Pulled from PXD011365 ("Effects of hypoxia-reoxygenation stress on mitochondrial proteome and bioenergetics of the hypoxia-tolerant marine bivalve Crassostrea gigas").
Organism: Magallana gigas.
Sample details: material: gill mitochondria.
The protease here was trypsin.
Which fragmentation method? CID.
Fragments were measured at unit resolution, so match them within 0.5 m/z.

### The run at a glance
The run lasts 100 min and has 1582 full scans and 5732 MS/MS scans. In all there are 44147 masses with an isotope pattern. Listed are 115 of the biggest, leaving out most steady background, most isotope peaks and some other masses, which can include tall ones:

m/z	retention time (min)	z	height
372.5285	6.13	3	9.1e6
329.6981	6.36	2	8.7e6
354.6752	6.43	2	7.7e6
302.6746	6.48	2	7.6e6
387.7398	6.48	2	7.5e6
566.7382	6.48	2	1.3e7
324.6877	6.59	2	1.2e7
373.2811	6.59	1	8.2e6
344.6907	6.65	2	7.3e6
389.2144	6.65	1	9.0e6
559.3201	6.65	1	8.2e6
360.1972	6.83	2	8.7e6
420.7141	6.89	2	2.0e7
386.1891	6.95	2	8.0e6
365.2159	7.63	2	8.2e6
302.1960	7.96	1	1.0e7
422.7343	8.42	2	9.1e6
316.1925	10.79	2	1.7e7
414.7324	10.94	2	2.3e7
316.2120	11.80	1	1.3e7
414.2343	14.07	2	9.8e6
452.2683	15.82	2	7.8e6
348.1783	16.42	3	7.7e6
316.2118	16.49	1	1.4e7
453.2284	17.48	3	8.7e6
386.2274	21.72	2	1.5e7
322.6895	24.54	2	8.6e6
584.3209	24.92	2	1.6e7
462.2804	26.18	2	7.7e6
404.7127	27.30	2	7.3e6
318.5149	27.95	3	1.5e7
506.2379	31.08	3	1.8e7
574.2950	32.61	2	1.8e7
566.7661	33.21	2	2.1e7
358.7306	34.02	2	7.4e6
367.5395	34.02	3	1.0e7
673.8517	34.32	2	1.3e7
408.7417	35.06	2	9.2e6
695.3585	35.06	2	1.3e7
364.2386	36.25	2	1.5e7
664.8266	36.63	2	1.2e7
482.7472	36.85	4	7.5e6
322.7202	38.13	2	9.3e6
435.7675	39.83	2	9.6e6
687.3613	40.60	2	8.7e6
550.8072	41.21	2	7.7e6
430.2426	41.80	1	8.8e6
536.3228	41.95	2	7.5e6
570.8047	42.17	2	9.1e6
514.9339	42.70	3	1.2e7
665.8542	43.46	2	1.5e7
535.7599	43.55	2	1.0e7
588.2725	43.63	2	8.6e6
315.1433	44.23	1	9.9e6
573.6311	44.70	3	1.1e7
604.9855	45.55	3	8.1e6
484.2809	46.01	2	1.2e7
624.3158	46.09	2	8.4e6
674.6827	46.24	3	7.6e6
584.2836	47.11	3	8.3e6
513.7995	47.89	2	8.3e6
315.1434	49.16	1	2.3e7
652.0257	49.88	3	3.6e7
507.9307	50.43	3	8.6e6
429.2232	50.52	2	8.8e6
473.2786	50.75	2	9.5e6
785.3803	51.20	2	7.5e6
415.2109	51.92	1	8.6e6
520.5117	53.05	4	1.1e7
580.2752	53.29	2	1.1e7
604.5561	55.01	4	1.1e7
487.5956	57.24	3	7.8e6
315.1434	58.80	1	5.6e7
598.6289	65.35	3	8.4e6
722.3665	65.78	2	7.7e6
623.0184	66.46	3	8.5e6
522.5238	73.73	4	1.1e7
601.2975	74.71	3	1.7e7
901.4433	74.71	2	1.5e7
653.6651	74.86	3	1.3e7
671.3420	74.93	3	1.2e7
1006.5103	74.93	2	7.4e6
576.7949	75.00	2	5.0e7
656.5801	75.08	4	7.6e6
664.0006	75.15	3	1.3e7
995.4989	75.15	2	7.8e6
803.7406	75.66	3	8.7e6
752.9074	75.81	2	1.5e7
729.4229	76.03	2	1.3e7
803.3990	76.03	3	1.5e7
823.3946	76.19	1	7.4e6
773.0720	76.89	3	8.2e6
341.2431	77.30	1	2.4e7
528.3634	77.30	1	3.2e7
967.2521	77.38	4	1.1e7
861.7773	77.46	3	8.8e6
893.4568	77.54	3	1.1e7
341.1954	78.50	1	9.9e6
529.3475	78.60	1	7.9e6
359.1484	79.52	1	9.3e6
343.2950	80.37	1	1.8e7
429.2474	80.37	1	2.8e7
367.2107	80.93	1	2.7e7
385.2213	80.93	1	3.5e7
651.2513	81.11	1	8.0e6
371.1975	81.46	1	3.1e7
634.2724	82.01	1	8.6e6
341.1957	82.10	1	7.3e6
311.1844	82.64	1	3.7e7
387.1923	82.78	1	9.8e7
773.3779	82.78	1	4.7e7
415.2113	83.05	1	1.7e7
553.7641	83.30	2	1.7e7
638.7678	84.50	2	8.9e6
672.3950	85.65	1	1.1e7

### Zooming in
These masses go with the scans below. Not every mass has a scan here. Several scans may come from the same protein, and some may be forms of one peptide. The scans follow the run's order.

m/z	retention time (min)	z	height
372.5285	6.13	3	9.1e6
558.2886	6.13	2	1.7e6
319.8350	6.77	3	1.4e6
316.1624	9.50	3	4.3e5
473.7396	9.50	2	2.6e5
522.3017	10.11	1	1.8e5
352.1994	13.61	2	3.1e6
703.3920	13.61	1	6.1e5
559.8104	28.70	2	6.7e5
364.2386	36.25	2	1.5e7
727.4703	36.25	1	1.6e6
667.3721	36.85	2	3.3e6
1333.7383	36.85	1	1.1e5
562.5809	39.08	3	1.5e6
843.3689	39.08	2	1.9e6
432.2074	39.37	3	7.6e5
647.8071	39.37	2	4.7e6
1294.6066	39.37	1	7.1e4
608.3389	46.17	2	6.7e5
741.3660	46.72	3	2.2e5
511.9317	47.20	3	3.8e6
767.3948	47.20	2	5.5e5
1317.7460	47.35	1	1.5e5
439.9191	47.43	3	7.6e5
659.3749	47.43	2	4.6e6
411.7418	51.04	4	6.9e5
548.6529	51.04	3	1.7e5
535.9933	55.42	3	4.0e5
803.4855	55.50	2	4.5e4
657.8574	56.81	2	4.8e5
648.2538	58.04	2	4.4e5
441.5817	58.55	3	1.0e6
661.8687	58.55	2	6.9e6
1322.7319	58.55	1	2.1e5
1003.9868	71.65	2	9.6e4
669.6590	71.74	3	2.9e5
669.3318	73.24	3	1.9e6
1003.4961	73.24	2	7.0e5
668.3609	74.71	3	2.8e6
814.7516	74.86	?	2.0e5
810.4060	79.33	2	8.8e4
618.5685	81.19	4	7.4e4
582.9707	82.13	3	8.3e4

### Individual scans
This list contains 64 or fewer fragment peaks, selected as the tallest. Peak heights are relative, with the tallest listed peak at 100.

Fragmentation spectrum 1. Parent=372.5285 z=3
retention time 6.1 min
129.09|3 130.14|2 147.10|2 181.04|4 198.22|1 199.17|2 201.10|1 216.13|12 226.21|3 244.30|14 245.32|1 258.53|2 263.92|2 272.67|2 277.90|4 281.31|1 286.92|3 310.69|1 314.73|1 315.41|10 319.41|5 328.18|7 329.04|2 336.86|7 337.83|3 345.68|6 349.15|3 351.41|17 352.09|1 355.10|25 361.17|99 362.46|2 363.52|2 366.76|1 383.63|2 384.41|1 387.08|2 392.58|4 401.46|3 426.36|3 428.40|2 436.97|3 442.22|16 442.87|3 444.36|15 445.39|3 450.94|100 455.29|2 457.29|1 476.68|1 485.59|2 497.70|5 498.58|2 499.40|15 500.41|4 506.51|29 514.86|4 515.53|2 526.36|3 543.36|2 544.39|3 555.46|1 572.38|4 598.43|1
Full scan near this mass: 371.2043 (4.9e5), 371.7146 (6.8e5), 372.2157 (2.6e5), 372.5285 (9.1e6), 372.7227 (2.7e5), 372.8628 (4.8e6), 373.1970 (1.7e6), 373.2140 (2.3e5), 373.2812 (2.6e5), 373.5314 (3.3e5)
Ranking:
1) SQKAEQEAPK: 99%
Peak annotations: {"216.13": "b2", "226.21": "y2-H2O", "244.30": "y2", "286.92": "y5++", "315.41": "y3", "336.86": "b6++", "351.41": "y6++", "426.36": "y4-H2O", "444.36": "y4", "445.39": "y4 M+1", "450.94": "y8++", "514.86": "y9++", "526.36": "b5-H2O", "544.39": "b5", "572.38": "y5"}

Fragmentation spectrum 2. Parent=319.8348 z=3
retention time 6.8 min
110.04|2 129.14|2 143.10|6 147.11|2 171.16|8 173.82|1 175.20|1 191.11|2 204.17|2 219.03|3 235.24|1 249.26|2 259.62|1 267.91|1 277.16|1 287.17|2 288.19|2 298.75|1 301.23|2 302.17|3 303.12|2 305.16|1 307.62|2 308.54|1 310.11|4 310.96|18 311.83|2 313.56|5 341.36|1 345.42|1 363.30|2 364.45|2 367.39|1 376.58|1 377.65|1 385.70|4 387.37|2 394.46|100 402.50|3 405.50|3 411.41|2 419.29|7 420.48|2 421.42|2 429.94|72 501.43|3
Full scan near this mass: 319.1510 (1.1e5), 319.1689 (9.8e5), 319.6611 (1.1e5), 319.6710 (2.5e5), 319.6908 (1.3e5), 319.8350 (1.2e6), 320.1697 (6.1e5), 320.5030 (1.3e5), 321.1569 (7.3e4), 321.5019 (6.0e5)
Ranking:
1) VAGNQFHGK: 99%
Peak annotations: {"110.04": "imm. H", "143.10": "a2", "171.16": "b2", "394.46": "y7++", "429.94": "y8++"}

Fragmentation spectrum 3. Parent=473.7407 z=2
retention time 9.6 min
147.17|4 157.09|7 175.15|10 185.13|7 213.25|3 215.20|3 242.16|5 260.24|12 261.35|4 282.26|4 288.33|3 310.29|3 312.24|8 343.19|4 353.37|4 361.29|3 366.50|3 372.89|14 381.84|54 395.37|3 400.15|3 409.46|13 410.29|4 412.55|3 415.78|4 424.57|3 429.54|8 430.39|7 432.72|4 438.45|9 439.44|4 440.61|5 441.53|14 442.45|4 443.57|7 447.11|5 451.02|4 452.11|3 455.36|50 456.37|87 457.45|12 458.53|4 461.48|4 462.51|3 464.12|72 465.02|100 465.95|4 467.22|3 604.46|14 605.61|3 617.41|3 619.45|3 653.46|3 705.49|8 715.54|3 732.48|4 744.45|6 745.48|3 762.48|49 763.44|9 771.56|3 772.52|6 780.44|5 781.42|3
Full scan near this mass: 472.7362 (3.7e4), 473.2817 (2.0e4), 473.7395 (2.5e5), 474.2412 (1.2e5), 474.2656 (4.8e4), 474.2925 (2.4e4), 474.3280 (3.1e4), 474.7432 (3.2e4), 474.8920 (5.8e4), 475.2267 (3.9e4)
Ranking:
1) AIGTYEHR: 99%
Peak annotations: {"175.15": "y1", "185.13": "b2", "242.16": "b3", "312.24": "y2", "343.19": "b4", "372.89": "y6-H2O++", "381.84": "y6++", "429.54": "y7-H2O++", "438.45": "y7++", "441.53": "y3", "442.45": "y3 M+1", "465.02": "prec-H2O++", "604.46": "y4", "605.61": "y4 M+1", "617.41": "b6-H2O", "705.49": "y5", "762.48": "y6", "763.44": "y6 M+1", "772.52": "b7"}

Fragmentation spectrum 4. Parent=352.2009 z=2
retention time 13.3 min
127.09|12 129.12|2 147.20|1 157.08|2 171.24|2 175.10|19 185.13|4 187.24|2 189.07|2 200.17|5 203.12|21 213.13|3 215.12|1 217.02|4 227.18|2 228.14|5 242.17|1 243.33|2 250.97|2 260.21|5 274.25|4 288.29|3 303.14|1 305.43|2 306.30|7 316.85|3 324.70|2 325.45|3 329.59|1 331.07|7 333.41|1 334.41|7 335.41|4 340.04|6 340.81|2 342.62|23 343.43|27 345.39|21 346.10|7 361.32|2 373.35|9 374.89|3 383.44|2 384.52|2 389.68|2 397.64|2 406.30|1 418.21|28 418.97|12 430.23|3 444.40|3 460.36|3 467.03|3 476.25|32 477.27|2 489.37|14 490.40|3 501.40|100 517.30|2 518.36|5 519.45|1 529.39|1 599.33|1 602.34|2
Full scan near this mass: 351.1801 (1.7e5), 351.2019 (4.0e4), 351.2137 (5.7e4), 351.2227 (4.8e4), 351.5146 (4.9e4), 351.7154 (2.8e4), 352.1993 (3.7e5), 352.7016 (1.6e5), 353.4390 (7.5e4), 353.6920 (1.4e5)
Ranking:
1) AMGAVVR: 90%
Peak annotations: {"175.10": "a2 or y1", "185.13": "b2-H2O", "203.12": "b2", "260.21": "b3", "274.25": "y2", "343.43": "prec-H2O++", "373.35": "y3", "430.23": "b5", "444.40": "y4", "501.40": "y5"}

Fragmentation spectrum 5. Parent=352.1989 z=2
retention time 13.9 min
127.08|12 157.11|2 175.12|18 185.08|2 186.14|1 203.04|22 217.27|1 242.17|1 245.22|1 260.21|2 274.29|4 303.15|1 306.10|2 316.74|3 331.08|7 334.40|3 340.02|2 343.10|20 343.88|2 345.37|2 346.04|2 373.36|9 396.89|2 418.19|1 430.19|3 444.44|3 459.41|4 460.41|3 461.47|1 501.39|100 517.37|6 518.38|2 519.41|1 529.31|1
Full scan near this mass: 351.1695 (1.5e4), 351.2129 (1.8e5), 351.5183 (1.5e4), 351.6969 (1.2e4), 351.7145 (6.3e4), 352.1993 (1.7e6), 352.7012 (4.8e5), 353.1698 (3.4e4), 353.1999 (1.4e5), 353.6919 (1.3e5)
The same precursor as scan 4. Shared peaks include scan 4's b2, b3, b5, y2, y3, y4 and y5.
Ranking:
1) AMGAVVR: 98%
Peak annotations: {"175.12": "y1 or a2", "203.04": "b2", "260.21": "b3", "274.29": "y2", "316.74": "y6++", "331.08": "b4", "343.10": "prec-H2O++", "373.36": "y3", "430.19": "b5", "444.44": "y4", "501.39": "y5"}

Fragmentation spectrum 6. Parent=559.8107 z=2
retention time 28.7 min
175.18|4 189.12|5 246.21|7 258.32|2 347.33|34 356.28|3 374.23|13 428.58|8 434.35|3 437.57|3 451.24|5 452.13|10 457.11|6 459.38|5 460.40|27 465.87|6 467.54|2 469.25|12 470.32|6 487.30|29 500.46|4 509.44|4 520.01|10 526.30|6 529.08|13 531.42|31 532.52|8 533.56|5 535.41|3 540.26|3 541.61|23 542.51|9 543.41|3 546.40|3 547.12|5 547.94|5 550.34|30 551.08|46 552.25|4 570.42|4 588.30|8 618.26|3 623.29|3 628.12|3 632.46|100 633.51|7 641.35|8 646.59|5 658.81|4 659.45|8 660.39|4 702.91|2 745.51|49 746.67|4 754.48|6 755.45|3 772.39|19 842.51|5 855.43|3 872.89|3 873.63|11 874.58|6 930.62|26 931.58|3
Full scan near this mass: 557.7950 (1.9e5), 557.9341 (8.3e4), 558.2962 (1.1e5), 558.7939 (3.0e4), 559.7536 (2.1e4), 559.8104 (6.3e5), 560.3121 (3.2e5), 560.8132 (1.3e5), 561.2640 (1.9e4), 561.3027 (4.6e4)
Ranking:
1) TSGQITAITAR: 99%
Peak annotations: {"175.18": "y1", "189.12": "b2", "347.33": "y3", "356.28": "b4-H2O", "374.23": "b4", "428.58": "y8-H2O++", "459.38": "a5", "460.40": "y4", "465.87": "y9++", "469.25": "b5-H2O", "487.30": "b5", "531.42": "y5", "532.52": "y5 M+1", "551.08": "prec-H2O++", "570.42": "b6-H2O", "588.30": "b6", "632.46": "y6", "633.51": "y6 M+1", "641.35": "b7-H2O", "659.45": "b7", "660.39": "b7 M+1", "745.51": "y7", "746.67": "y7 M+1", "754.48": "b8-H2O", "772.39": "b8", "873.63": "y8", "874.58": "y8 M+1", "930.62": "y9", "931.58": "y9 M+1"}

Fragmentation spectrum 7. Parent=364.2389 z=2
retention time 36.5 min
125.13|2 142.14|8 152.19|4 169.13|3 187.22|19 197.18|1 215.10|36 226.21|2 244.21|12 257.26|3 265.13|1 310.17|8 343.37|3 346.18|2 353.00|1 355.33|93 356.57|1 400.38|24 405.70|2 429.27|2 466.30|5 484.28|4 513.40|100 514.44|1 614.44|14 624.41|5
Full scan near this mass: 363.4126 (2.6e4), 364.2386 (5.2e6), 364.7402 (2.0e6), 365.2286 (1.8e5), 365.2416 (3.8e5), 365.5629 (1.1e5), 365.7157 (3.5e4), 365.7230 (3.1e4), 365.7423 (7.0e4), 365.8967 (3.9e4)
Ranking:
1) LTIGVPK: 99%
Peak annotations: {"187.22": "a2", "215.10": "b2", "244.21": "y2", "257.26": "y5++", "310.17": "b3-H2O", "343.37": "y3", "355.33": "prec-H2O++", "400.38": "y4", "466.30": "b5-H2O", "484.28": "b5", "513.40": "y5", "514.44": "y5 M+1", "614.44": "y6"}

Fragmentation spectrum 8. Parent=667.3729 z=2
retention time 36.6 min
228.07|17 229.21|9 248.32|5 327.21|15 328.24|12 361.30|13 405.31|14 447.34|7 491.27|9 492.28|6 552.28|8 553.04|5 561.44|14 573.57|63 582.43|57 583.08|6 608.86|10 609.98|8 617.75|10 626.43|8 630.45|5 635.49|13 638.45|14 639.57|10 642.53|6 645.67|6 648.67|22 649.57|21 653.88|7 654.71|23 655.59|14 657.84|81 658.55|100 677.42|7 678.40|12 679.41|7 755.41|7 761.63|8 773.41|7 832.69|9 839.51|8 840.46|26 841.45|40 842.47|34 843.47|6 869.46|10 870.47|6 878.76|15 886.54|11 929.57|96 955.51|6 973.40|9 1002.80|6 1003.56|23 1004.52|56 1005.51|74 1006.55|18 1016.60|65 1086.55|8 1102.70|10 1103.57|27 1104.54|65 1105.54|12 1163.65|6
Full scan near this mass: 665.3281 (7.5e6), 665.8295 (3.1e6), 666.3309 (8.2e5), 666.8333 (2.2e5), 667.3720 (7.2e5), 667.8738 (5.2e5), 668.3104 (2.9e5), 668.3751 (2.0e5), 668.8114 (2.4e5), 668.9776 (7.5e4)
Ranking:
1) VAM[Oxidation]SPATVTVLTK: 99%
Peak annotations: {"248.32": "y2", "361.30": "y3", "405.31": "b4", "561.44": "y5", "573.57": "b6 or y11-H2O++", "582.43": "y11++", "642.53": "y6-H2O", "658.55": "prec-H2O++", "755.41": "b8-H2O", "761.63": "y7", "773.41": "b8", "832.69": "y8", "929.57": "y9", "955.51": "b10-H2O", "973.40": "b10", "1016.60": "y10", "1086.55": "b11", "1163.65": "y11"}

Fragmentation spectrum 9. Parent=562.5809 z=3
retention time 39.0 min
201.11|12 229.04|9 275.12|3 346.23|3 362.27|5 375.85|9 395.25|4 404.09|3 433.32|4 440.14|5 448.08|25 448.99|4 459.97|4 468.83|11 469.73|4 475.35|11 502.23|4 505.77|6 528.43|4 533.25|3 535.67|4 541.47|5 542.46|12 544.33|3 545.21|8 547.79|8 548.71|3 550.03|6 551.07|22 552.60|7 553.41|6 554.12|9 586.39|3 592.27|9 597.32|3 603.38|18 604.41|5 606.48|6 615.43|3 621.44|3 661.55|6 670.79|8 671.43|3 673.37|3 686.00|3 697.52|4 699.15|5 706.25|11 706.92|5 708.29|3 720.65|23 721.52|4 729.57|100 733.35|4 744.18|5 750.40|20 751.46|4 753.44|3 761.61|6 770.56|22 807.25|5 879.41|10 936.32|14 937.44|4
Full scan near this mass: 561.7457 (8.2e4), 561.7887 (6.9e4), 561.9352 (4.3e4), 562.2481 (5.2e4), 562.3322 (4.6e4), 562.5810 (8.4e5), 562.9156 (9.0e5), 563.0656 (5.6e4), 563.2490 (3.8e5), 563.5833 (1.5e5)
Ranking:
1) DISEM[Oxidation]SQEFQEAQK: 99%
Peak annotations: {"201.11": "a2", "229.04": "b2", "275.12": "y2", "346.23": "y3", "375.85": "y6++", "468.83": "b8++", "475.35": "y4", "542.46": "b9++", "547.79": "y9++", "592.27": "b5", "603.38": "y5", "604.41": "y5 M+1", "621.44": "y10++", "686.00": "y11++", "706.25": "b12++", "729.57": "y12++", "750.40": "y6", "751.46": "y6 M+1", "770.56": "b13++", "807.25": "b7", "879.41": "y7", "936.32": "b8", "937.44": "b8 M+1"}

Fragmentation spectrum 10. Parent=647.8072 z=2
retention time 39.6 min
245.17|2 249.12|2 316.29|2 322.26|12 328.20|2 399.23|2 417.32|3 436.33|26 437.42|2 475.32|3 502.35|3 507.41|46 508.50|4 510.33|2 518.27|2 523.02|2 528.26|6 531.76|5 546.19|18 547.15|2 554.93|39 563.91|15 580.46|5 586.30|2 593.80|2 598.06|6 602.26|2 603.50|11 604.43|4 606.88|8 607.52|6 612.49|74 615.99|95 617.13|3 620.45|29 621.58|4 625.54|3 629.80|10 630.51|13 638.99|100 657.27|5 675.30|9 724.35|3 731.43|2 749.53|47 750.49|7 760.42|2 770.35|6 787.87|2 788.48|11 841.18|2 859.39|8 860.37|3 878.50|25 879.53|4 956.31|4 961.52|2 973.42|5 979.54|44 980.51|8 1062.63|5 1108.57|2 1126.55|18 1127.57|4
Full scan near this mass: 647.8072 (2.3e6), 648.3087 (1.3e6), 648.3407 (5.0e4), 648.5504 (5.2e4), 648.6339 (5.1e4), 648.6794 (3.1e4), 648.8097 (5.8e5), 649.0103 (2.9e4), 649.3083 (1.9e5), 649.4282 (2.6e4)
Ranking:
1) APM[Oxidation]TEEIANFR: 99%
Peak annotations: {"322.26": "y2", "399.23": "b4-H2O", "417.32": "b4", "436.33": "y3", "437.42": "y3 M+1", "507.41": "y4", "508.50": "y4 M+1", "518.27": "a5", "528.26": "b5-H2O", "546.19": "b5", "547.15": "b5 M+1", "554.93": "y9-H2O++", "563.91": "y9++", "603.50": "y10-H2O++ or y5-NH3", "612.49": "y10++", "620.45": "y5", "621.58": "y5 M+1", "638.99": "prec-H2O++", "657.27": "b6-H2O", "675.30": "b6", "731.43": "y6-H2O", "749.53": "y6", "750.49": "y6 M+1", "770.35": "b7-H2O", "788.48": "b7", "859.39": "b8", "860.37": "b8 M+1", "878.50": "y7", "879.53": "y7 M+1", "961.52": "y8-H2O", "973.42": "b9", "979.54": "y8", "980.51": "y8 M+1", "1108.57": "y9-H2O", "1126.55": "y9", "1127.57": "y9 M+1"}

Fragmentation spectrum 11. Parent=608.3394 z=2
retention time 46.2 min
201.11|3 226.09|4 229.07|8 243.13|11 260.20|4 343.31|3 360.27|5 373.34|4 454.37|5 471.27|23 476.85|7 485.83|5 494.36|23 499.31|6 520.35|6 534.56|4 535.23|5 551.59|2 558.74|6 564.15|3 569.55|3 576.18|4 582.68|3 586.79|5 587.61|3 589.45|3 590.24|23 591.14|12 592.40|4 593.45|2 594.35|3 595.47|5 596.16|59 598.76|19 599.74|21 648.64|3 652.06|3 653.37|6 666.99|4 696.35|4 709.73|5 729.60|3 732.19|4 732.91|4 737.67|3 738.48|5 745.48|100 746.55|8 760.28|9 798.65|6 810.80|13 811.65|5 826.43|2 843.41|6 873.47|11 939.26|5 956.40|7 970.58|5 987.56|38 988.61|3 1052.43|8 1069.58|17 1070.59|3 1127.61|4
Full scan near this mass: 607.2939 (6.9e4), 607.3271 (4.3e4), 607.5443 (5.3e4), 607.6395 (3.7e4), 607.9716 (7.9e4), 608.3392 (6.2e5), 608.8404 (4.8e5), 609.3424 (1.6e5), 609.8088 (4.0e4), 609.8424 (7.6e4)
Ranking:
1) VENQPQFLLK: 99%
Peak annotations: {"201.11": "a2", "229.07": "b2", "243.13": "y2-NH3", "260.20": "y2", "343.31": "b3", "471.27": "b4", "494.36": "y8++", "520.35": "y4", "696.35": "b6", "745.48": "y6", "746.55": "y6 M+1", "826.43": "b7-NH3", "843.41": "b7", "873.47": "y7", "956.40": "b8", "970.58": "y8-NH3", "987.56": "y8", "988.61": "y8 M+1", "1069.58": "b9", "1070.59": "b9 M+1"}

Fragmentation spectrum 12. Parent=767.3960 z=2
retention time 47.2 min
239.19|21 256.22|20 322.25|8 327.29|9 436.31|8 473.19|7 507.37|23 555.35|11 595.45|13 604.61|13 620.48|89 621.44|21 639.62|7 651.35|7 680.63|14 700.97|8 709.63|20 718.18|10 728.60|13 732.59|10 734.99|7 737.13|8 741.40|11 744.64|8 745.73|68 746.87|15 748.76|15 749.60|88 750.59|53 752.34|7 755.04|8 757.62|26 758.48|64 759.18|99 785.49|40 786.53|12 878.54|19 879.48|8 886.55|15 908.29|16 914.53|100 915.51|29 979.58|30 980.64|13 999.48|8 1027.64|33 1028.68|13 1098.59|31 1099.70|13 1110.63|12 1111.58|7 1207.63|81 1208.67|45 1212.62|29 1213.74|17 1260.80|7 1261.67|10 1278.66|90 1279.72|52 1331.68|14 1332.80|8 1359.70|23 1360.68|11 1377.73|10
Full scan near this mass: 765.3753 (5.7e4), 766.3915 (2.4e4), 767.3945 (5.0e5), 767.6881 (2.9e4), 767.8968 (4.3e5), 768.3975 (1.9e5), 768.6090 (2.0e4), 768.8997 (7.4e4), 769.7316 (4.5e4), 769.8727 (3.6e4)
Compared with scan 10, the neutral mass is about 239.18 Da heavier. The peaks in common include scan 10's y2, y3, y4, y5, y6, y7 and y8. Moved by the same mass: that scan's b5 to 785.49 (b7 here), b6 to 914.53 (b8 here), b7 to 1027.64 (b9 here), b8 to 1098.59 (b10 here), b9 to 1212.62 (b11 here).
Ranking:
1) VRAPMTEEIANFR: 99%
Peak annotations: {"239.19": "b2-NH3", "256.22": "b2", "322.25": "y2", "327.29": "b3", "436.31": "y3", "507.37": "y4", "555.35": "b5", "604.61": "y10++", "620.48": "y5", "621.44": "y5 M+1", "680.63": "b12++", "718.18": "y12++", "749.60": "y6", "750.59": "y6 M+1", "758.48": "prec-H2O++", "785.49": "b7", "786.53": "b7 M+1", "878.54": "y7", "879.48": "y7 M+1", "886.55": "a8", "914.53": "b8", "915.51": "b8 M+1", "979.58": "y8", "980.64": "y8 M+1", "1027.64": "b9", "1028.68": "b9 M+1", "1098.59": "b10", "1099.70": "b10 M+1", "1110.63": "y9", "1111.58": "y9 M+1", "1207.63": "y10", "1208.67": "y10 M+1", "1212.62": "b11", "1213.74": "b11 M+1", "1260.80": "y11-H2O", "1261.67": "y11-NH3", "1278.66": "y11", "1279.72": "y11 M+1", "1359.70": "b12", "1360.68": "b12 M+1"}

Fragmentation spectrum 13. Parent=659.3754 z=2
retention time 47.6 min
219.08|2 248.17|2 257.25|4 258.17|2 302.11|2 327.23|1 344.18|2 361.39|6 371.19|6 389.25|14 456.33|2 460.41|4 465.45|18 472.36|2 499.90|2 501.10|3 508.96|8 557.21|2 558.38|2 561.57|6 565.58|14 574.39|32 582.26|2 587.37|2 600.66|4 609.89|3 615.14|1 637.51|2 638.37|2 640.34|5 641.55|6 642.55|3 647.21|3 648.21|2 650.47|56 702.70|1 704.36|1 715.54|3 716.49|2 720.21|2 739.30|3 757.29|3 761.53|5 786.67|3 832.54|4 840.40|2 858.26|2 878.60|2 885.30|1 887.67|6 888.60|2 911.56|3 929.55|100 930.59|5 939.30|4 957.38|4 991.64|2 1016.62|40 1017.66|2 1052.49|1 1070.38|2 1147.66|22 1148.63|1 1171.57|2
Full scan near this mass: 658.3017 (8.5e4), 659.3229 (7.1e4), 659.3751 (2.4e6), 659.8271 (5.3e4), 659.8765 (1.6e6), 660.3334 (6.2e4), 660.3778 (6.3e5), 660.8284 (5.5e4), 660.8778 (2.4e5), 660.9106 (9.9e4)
Relative to scan 8, this peptide measures about 15.99 Da lighter. Recurring here: that scan's y2, y3, y7, y8, y9 and y10. Shifted by that mass, divided by the ion's charge: that scan's b4 to 389.25, b8 to 757.29, b10 to 957.38, y11 to 1147.66, y11++ to 574.39.
Ranking:
1) VAMSPATVTVLTK: 99%
Peak annotations: {"248.17": "y2", "302.11": "b3", "344.18": "y3-NH3", "361.39": "y3", "371.19": "b4-H2O", "389.25": "b4", "460.41": "y4", "465.45": "y9++", "508.96": "y10++", "557.21": "b6", "565.58": "y11-H2O++", "574.39": "y11++", "609.89": "y12++", "640.34": "b7-H2O", "650.47": "prec-H2O++", "757.29": "b8", "761.53": "y7", "832.54": "y8", "911.56": "y9-H2O", "929.55": "y9", "930.59": "y9 M+1", "957.38": "b10", "1016.62": "y10", "1017.66": "y10 M+1", "1147.66": "y11", "1148.63": "y11 M+1", "1171.57": "b12"}

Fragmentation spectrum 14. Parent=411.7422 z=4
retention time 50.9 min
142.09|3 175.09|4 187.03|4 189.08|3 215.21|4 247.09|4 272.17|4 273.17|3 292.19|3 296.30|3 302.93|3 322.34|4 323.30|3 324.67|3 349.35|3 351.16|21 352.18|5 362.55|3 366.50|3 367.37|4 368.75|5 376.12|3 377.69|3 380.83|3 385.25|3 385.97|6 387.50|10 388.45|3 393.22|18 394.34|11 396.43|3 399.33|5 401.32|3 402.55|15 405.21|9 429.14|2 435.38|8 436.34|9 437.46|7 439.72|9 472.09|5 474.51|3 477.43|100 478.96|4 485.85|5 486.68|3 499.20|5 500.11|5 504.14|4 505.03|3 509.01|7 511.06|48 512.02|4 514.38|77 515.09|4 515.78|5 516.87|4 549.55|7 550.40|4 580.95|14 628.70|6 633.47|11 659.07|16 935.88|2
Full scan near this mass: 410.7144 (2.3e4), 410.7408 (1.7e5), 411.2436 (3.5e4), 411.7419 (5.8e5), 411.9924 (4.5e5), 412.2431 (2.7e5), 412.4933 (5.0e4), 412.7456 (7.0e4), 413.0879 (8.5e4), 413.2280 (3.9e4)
Ranking:
1) LTIGVPKEIFKNER: 95%
Peak annotations: {"175.09": "y1", "215.21": "b2", "385.25": "b4", "439.72": "y11+++", "477.43": "y12+++", "511.06": "y13+++", "580.95": "y9++", "659.07": "y11++"}

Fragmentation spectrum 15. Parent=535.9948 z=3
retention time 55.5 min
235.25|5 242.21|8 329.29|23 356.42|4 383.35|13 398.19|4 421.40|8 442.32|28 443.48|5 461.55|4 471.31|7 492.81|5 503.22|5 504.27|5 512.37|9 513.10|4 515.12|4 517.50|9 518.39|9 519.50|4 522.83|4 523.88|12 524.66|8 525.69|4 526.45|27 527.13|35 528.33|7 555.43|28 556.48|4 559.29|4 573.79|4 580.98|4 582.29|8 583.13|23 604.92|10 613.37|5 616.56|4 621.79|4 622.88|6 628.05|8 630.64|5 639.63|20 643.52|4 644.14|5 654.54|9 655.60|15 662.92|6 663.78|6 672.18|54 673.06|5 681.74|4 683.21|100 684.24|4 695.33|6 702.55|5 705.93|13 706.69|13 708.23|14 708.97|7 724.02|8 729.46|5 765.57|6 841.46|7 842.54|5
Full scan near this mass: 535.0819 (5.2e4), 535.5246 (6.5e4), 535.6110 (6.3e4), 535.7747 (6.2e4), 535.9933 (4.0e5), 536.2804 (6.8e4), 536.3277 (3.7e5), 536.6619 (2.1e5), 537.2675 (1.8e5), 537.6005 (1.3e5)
Ranking:
1) LQGVLKSDPLLLPGR: 99%
Peak annotations: {"242.21": "b2", "329.29": "y3", "383.35": "y7++", "421.40": "b8++", "442.32": "y4", "443.48": "y4 M+1", "517.50": "b10-H2O++", "526.45": "b10++", "555.43": "y5", "556.48": "y5 M+1", "583.13": "b11++", "604.92": "y11++", "639.63": "b12++", "654.54": "y12++", "683.21": "y13++", "765.57": "y7", "841.46": "b8"}

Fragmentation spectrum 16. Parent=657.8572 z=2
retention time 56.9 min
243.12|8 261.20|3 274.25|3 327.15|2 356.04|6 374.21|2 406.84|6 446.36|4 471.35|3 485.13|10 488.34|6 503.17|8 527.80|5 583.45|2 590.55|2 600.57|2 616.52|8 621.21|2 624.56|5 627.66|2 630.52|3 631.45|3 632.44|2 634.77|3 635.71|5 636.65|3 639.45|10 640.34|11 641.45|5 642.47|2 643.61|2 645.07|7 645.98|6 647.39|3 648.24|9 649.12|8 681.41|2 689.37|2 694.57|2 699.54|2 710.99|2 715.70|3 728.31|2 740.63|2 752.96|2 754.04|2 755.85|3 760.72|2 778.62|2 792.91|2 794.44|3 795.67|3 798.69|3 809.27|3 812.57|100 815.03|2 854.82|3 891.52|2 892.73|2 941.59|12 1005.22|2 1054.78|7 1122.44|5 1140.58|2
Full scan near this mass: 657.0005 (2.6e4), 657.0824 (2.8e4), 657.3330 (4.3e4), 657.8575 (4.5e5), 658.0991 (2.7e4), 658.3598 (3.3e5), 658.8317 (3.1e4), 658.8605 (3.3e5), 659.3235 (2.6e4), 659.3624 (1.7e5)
Ranking:
1) EMLEPVQTLVR: 99%
Peak annotations: {"243.12": "b2-H2O", "261.20": "b2", "274.25": "y2", "374.21": "b3", "485.13": "b4-H2O", "488.34": "y4", "503.17": "b4", "616.52": "y5", "681.41": "b6-H2O", "699.54": "b6", "812.57": "y7", "941.59": "y8", "1054.78": "y9", "1140.58": "b10"}

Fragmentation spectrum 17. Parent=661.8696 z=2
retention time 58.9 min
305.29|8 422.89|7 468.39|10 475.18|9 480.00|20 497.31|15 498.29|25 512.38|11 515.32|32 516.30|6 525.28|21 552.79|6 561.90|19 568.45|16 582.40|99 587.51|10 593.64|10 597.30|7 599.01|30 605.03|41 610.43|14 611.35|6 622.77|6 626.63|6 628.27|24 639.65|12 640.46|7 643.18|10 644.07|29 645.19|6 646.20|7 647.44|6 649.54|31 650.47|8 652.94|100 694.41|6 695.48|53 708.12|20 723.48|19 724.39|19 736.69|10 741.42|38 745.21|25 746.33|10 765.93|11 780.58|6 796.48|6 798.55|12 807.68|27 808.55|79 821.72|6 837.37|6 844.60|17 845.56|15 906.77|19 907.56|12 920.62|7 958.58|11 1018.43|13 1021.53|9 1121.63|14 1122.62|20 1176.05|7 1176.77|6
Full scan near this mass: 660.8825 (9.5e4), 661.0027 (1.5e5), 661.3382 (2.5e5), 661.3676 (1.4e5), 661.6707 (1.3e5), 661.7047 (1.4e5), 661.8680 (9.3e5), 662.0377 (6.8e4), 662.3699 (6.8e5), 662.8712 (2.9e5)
Ranking:
1) SLTNVILGGYGTK: 99%
Peak annotations: {"305.29": "y3", "468.39": "y4", "497.31": "b5-H2O", "498.29": "b5-NH3", "515.32": "b5", "516.30": "b5 M+1", "525.28": "y5", "552.79": "y11-H2O++", "561.90": "y11++", "582.40": "y6", "610.43": "b6-H2O", "628.27": "b6", "652.94": "prec-H2O++", "695.48": "y7", "723.48": "b7-H2O", "724.39": "b7-NH3", "741.42": "b7", "780.58": "b8-H2O", "798.55": "b8", "808.55": "y8", "837.37": "b9-H2O", "1018.43": "b10", "1021.53": "y10", "1122.62": "y11", "1176.77": "b12"}

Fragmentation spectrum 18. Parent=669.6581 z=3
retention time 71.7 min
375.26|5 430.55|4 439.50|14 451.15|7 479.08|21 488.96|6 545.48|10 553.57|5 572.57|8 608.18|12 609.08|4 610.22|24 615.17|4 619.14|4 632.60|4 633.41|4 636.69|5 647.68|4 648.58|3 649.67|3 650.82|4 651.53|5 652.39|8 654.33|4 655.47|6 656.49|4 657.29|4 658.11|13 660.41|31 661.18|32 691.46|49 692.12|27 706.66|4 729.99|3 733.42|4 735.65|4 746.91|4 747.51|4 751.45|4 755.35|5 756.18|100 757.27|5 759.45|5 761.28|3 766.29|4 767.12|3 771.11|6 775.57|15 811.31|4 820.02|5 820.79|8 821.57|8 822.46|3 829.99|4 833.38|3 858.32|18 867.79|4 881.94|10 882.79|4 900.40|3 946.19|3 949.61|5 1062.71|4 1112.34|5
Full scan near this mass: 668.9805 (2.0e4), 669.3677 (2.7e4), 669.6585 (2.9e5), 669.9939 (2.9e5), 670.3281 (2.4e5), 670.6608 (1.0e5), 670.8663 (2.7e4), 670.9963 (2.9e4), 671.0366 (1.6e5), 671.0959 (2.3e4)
Ranking:
1) EYGFEYELVQYKWPR: 99%
Peak annotations: {"439.50": "y6++", "479.08": "b4-H2O", "488.96": "y7++", "545.48": "y8++", "608.18": "b5-H2O", "609.08": "b5-H2O M+1", "610.22": "y9++", "691.46": "y10++", "756.18": "y11++", "775.57": "b12++", "820.79": "y12-H2O++ or y12-NH3++", "858.32": "y13++"}

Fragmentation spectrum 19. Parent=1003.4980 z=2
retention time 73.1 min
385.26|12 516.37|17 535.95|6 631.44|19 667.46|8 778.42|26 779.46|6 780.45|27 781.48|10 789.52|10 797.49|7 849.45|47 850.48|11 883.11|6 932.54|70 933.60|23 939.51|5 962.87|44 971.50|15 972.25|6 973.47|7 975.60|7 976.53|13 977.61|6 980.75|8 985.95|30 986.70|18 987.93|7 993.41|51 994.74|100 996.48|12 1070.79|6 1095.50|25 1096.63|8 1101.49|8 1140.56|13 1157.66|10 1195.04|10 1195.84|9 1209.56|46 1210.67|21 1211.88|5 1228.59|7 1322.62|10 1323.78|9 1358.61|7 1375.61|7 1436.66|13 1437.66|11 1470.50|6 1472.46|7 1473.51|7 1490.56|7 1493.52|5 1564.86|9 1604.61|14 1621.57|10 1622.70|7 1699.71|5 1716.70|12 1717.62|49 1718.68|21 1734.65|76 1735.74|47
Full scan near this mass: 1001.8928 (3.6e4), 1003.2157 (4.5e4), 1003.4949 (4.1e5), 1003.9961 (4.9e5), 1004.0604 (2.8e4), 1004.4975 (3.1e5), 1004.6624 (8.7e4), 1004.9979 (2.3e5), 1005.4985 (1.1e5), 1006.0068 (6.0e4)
Ranking:
1) QLAEQNLNVFAM[Oxidation]DMIPR: 99%
Peak annotations: {"385.26": "y3", "516.37": "y4", "631.44": "y5", "667.46": "b6-NH3", "778.42": "y6", "780.45": "b7-NH3", "781.48": "b7-NH3 M+1", "797.49": "b7", "849.45": "y7", "850.48": "y7 M+1", "883.11": "y15++", "939.51": "y16++", "994.74": "prec-H2O++", "996.48": "y8", "1095.50": "y9", "1096.63": "y9 M+1", "1140.56": "b10-NH3", "1157.66": "b10", "1209.56": "y10", "1228.59": "b11", "1322.62": "y11", "1323.78": "y11 M+1", "1358.61": "b12-NH3", "1375.61": "b12", "1436.66": "y12", "1437.66": "y12 M+1", "1490.56": "b13", "1564.86": "y13", "1604.61": "b14-NH3", "1621.57": "b14", "1622.70": "b14 M+1", "1716.70": "b15-H2O", "1734.65": "b15", "1735.74": "b15 M+1"}

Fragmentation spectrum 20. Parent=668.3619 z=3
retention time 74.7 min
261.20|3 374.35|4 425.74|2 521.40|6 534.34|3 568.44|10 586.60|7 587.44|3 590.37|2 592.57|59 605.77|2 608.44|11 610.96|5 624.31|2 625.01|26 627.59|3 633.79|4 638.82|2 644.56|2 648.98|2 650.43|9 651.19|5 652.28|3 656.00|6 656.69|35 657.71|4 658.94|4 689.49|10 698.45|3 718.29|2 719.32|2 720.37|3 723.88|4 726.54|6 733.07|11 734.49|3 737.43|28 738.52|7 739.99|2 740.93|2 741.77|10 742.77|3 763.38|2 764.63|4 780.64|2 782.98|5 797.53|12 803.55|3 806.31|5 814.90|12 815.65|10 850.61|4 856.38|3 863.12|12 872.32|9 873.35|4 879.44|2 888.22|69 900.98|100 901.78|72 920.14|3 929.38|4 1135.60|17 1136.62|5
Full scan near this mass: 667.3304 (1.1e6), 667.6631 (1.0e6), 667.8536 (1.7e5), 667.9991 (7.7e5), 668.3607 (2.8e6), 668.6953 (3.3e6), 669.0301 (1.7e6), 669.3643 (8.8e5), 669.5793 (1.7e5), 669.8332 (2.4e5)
Ranking:
1) EVPILQSEKEIESFINK: 99%
Peak annotations: {"374.35": "y3", "521.40": "y4", "568.44": "b10-H2O++", "590.37": "y5-H2O", "592.57": "y15+++", "608.44": "y5", "625.01": "b11-H2O++", "689.49": "b12-H2O++", "698.45": "b12++", "720.37": "y6-NH3", "726.54": "y12++", "733.07": "b13-H2O++", "737.43": "y6", "738.52": "y6 M+1", "741.77": "b13++", "782.98": "y13++", "850.61": "y7", "863.12": "b15-H2O++", "872.32": "b15++", "888.22": "y15++", "1135.60": "b10-H2O", "1136.62": "b10-H2O M+1"}

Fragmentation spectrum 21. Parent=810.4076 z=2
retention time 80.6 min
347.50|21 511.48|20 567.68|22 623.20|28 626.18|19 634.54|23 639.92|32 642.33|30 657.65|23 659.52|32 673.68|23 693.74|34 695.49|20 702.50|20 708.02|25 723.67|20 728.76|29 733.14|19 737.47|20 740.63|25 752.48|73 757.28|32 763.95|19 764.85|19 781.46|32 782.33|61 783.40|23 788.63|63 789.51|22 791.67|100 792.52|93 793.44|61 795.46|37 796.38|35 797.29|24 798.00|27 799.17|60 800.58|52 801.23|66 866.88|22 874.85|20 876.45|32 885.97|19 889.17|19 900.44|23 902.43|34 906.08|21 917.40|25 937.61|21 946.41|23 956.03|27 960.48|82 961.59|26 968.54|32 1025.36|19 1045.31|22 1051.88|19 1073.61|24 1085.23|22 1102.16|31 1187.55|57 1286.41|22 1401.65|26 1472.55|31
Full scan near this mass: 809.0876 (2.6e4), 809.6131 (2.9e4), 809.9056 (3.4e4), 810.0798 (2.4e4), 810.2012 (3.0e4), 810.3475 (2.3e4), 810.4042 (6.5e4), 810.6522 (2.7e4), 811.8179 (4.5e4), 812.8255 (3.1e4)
Ranking:
1) GFNINIEENAGLEAK via the M+1 peak: 99%
Peak annotations: {"642.33": "b6-NH3", "659.52": "b6", "702.50": "y7", "708.02": "y13++", "781.46": "y14++", "788.63": "b7", "789.51": "b7 M+1", "801.23": "prec-H2O++", "900.44": "b8-NH3", "917.40": "b8", "960.48": "y9", "961.59": "y9 M+1", "1073.61": "y10", "1187.55": "y11", "1401.65": "b13", "1472.55": "b14"}

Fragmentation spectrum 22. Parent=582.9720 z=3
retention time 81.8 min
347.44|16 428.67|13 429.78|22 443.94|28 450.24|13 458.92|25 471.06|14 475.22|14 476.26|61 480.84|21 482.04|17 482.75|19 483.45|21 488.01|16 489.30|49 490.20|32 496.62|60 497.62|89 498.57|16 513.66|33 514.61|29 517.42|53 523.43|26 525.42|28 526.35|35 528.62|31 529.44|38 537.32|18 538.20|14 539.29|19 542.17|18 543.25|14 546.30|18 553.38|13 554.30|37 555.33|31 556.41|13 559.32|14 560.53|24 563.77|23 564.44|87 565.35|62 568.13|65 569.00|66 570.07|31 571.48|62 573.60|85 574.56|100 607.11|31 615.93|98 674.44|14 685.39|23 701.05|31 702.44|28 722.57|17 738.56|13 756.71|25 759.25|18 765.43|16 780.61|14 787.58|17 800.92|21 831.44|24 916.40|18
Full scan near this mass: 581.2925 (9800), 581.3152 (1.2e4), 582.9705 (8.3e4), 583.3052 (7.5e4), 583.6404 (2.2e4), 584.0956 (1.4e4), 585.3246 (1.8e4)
Ranking:
1) KGFNINIEENAGLEAK: 99%
Peak annotations: {"458.92": "b8++", "480.84": "y9++", "517.42": "y5", "523.43": "b9++", "537.32": "y10++", "615.93": "b11++", "674.44": "b6", "685.39": "y7-NH3", "701.05": "b13++", "702.44": "y7", "765.43": "b14++", "787.58": "b7", "800.92": "b15++ or y15-H2O++", "831.44": "y8", "916.40": "b8"}

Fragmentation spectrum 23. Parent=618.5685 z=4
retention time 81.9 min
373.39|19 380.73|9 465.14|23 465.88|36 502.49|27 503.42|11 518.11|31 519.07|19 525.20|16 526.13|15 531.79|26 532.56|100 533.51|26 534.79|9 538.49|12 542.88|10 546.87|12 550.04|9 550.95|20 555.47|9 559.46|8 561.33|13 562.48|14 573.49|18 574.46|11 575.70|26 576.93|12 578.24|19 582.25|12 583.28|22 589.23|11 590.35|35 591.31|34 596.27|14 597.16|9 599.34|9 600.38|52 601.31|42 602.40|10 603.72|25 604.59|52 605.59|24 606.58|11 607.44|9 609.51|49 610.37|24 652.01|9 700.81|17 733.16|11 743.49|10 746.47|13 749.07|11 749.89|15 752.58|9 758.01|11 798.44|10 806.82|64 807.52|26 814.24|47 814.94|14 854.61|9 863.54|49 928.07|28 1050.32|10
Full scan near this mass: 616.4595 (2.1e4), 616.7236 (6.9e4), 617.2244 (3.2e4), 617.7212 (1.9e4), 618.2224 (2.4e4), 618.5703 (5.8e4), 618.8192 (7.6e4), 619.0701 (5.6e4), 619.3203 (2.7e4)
Ranking:
1) LLLSMGEKDHFNINLEDEVVR: 99%
Peak annotations: {"373.39": "y3", "502.49": "y4", "503.42": "y4 M+1", "599.34": "y5-H2O", "746.47": "y6", "749.89": "b13++", "806.82": "b14++", "863.54": "b15++", "928.07": "b16++", "1050.32": "b18++"}

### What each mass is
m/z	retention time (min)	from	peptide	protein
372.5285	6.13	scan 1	SQKAEQEAPK	NAD(P) transhydrogenase, mitochondrial (K1QU53)
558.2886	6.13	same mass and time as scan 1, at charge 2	SQKAEQEAPK	NAD(P) transhydrogenase, mitochondrial (K1QU53)
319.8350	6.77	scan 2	VAGNQFHGK	Thioredoxin domain-containing protein (A0A8W8HSJ8)
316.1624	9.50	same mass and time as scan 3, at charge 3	AIGTYEHR	Thioredoxin domain-containing protein (A0A8W8HSJ8)
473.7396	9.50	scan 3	AIGTYEHR	Thioredoxin domain-containing protein (A0A8W8HSJ8)
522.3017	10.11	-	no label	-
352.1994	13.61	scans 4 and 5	AMGAVVR	NAD(P) transhydrogenase, mitochondrial (K1QU53)
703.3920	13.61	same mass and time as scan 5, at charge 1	AMGAVVR	NAD(P) transhydrogenase, mitochondrial (K1QU53)
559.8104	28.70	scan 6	TSGQITAITAR	UDP-glucose:glycoprotein glucosyltransferase 1 (K1RTD6)
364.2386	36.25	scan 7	LTIGVPK	NAD(P) transhydrogenase, mitochondrial (K1QU53)
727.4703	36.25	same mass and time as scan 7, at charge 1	LTIGVPK	NAD(P) transhydrogenase, mitochondrial (K1QU53)
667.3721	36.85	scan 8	VAM[Oxidation]SPATVTVLTK	NAD(P) transhydrogenase, mitochondrial (K1QU53)
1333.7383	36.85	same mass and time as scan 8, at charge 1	VAM[Oxidation]SPATVTVLTK	NAD(P) transhydrogenase, mitochondrial (K1QU53)
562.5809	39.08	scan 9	DISEM[Oxidation]SQEFQEAQK	NAD(P) transhydrogenase, mitochondrial (K1QU53)
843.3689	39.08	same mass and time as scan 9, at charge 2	DISEM[Oxidation]SQEFQEAQK	NAD(P) transhydrogenase, mitochondrial (K1QU53)
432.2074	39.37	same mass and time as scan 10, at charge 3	APM[Oxidation]TEEIANFR	NAD(P) transhydrogenase, mitochondrial (K1QU53)
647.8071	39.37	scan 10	APM[Oxidation]TEEIANFR	NAD(P) transhydrogenase, mitochondrial (K1QU53)
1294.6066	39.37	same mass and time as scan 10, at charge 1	APM[Oxidation]TEEIANFR	NAD(P) transhydrogenase, mitochondrial (K1QU53)
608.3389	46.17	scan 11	VENQPQFLLK	Thioredoxin domain-containing protein (A0A8W8HSJ8)
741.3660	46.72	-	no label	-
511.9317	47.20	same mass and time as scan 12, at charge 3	VRAPMTEEIANFR	NAD(P) transhydrogenase, mitochondrial (K1QU53)
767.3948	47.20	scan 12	VRAPMTEEIANFR	NAD(P) transhydrogenase, mitochondrial (K1QU53)
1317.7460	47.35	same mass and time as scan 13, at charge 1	VAMSPATVTVLTK	NAD(P) transhydrogenase, mitochondrial (K1QU53)
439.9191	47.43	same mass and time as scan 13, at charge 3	VAMSPATVTVLTK	NAD(P) transhydrogenase, mitochondrial (K1QU53)
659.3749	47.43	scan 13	VAMSPATVTVLTK	NAD(P) transhydrogenase, mitochondrial (K1QU53)
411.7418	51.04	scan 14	LTIGVPKEIFKNER	NAD(P) transhydrogenase, mitochondrial (K1QU53)
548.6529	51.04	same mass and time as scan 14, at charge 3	LTIGVPKEIFKNER	NAD(P) transhydrogenase, mitochondrial (K1QU53)
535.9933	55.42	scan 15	LQGVLKSDPLLLPGR	NAD(P) transhydrogenase, mitochondrial (K1QU53)
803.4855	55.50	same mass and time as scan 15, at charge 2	LQGVLKSDPLLLPGR	NAD(P) transhydrogenase, mitochondrial (K1QU53)
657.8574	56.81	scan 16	EMLEPVQTLVR	Thioredoxin domain-containing protein (A0A8W8HSJ8)
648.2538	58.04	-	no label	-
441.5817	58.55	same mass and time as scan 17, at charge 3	SLTNVILGGYGTK	NAD(P) transhydrogenase, mitochondrial (K1QU53)
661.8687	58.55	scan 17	SLTNVILGGYGTK	NAD(P) transhydrogenase, mitochondrial (K1QU53)
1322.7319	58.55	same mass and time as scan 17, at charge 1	SLTNVILGGYGTK	NAD(P) transhydrogenase, mitochondrial (K1QU53)
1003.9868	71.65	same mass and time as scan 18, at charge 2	EYGFEYELVQYKWPR	UDP-glucose:glycoprotein glucosyltransferase 1 (K1RTD6)
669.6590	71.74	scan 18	EYGFEYELVQYKWPR	UDP-glucose:glycoprotein glucosyltransferase 1 (K1RTD6)
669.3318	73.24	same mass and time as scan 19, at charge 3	QLAEQNLNVFAM[Oxidation]DMIPR	NAD(P) transhydrogenase, mitochondrial (K1QU53)
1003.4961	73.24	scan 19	QLAEQNLNVFAM[Oxidation]DMIPR	NAD(P) transhydrogenase, mitochondrial (K1QU53)
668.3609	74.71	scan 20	EVPILQSEKEIESFINK	Thioredoxin domain-containing protein (A0A8W8HSJ8)
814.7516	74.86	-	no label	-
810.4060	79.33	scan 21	GFNINIEENAGLEAK via the M+1 peak	NAD(P) transhydrogenase, mitochondrial (K1QU53)
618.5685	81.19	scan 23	LLLSMGEKDHFNINLEDEVVR	NAD(P) transhydrogenase, mitochondrial (K1QU53)
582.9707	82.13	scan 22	KGFNINIEENAGLEAK	NAD(P) transhydrogenase, mitochondrial (K1QU53)

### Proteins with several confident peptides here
- Scans 1, 4, 5, 7, 8, 9, 10, 12, 13, 14, 15, 17, 19, 21, 22 and 23: 14 peptides of NAD(P) transhydrogenase, mitochondrial (CGI_10012611, K1QU53, Magallana gigas). These scans cover residues 37-46, 53-66, 68-96, 124-136, 156-172, 438-444, 481-494, 588-608, 945-959 and 1065-1077 of its 1269 residues.
- Scans 2, 3, 11, 16 and 20: 5 peptides of Thioredoxin domain-containing protein (A0A8W8HSJ8, Magallana gigas). These scans cover residues 145-161, 175-182, 301-309, 691-701 and 775-784 of its 941 residues.
- Scans 6 and 18: 2 peptides of UDP-glucose:glycoprotein glucosyltransferase 1 (CGI_10019410, K1RTD6, Magallana gigas). These scans cover residues 662-672 and 1202-1216 of its 1528 residues.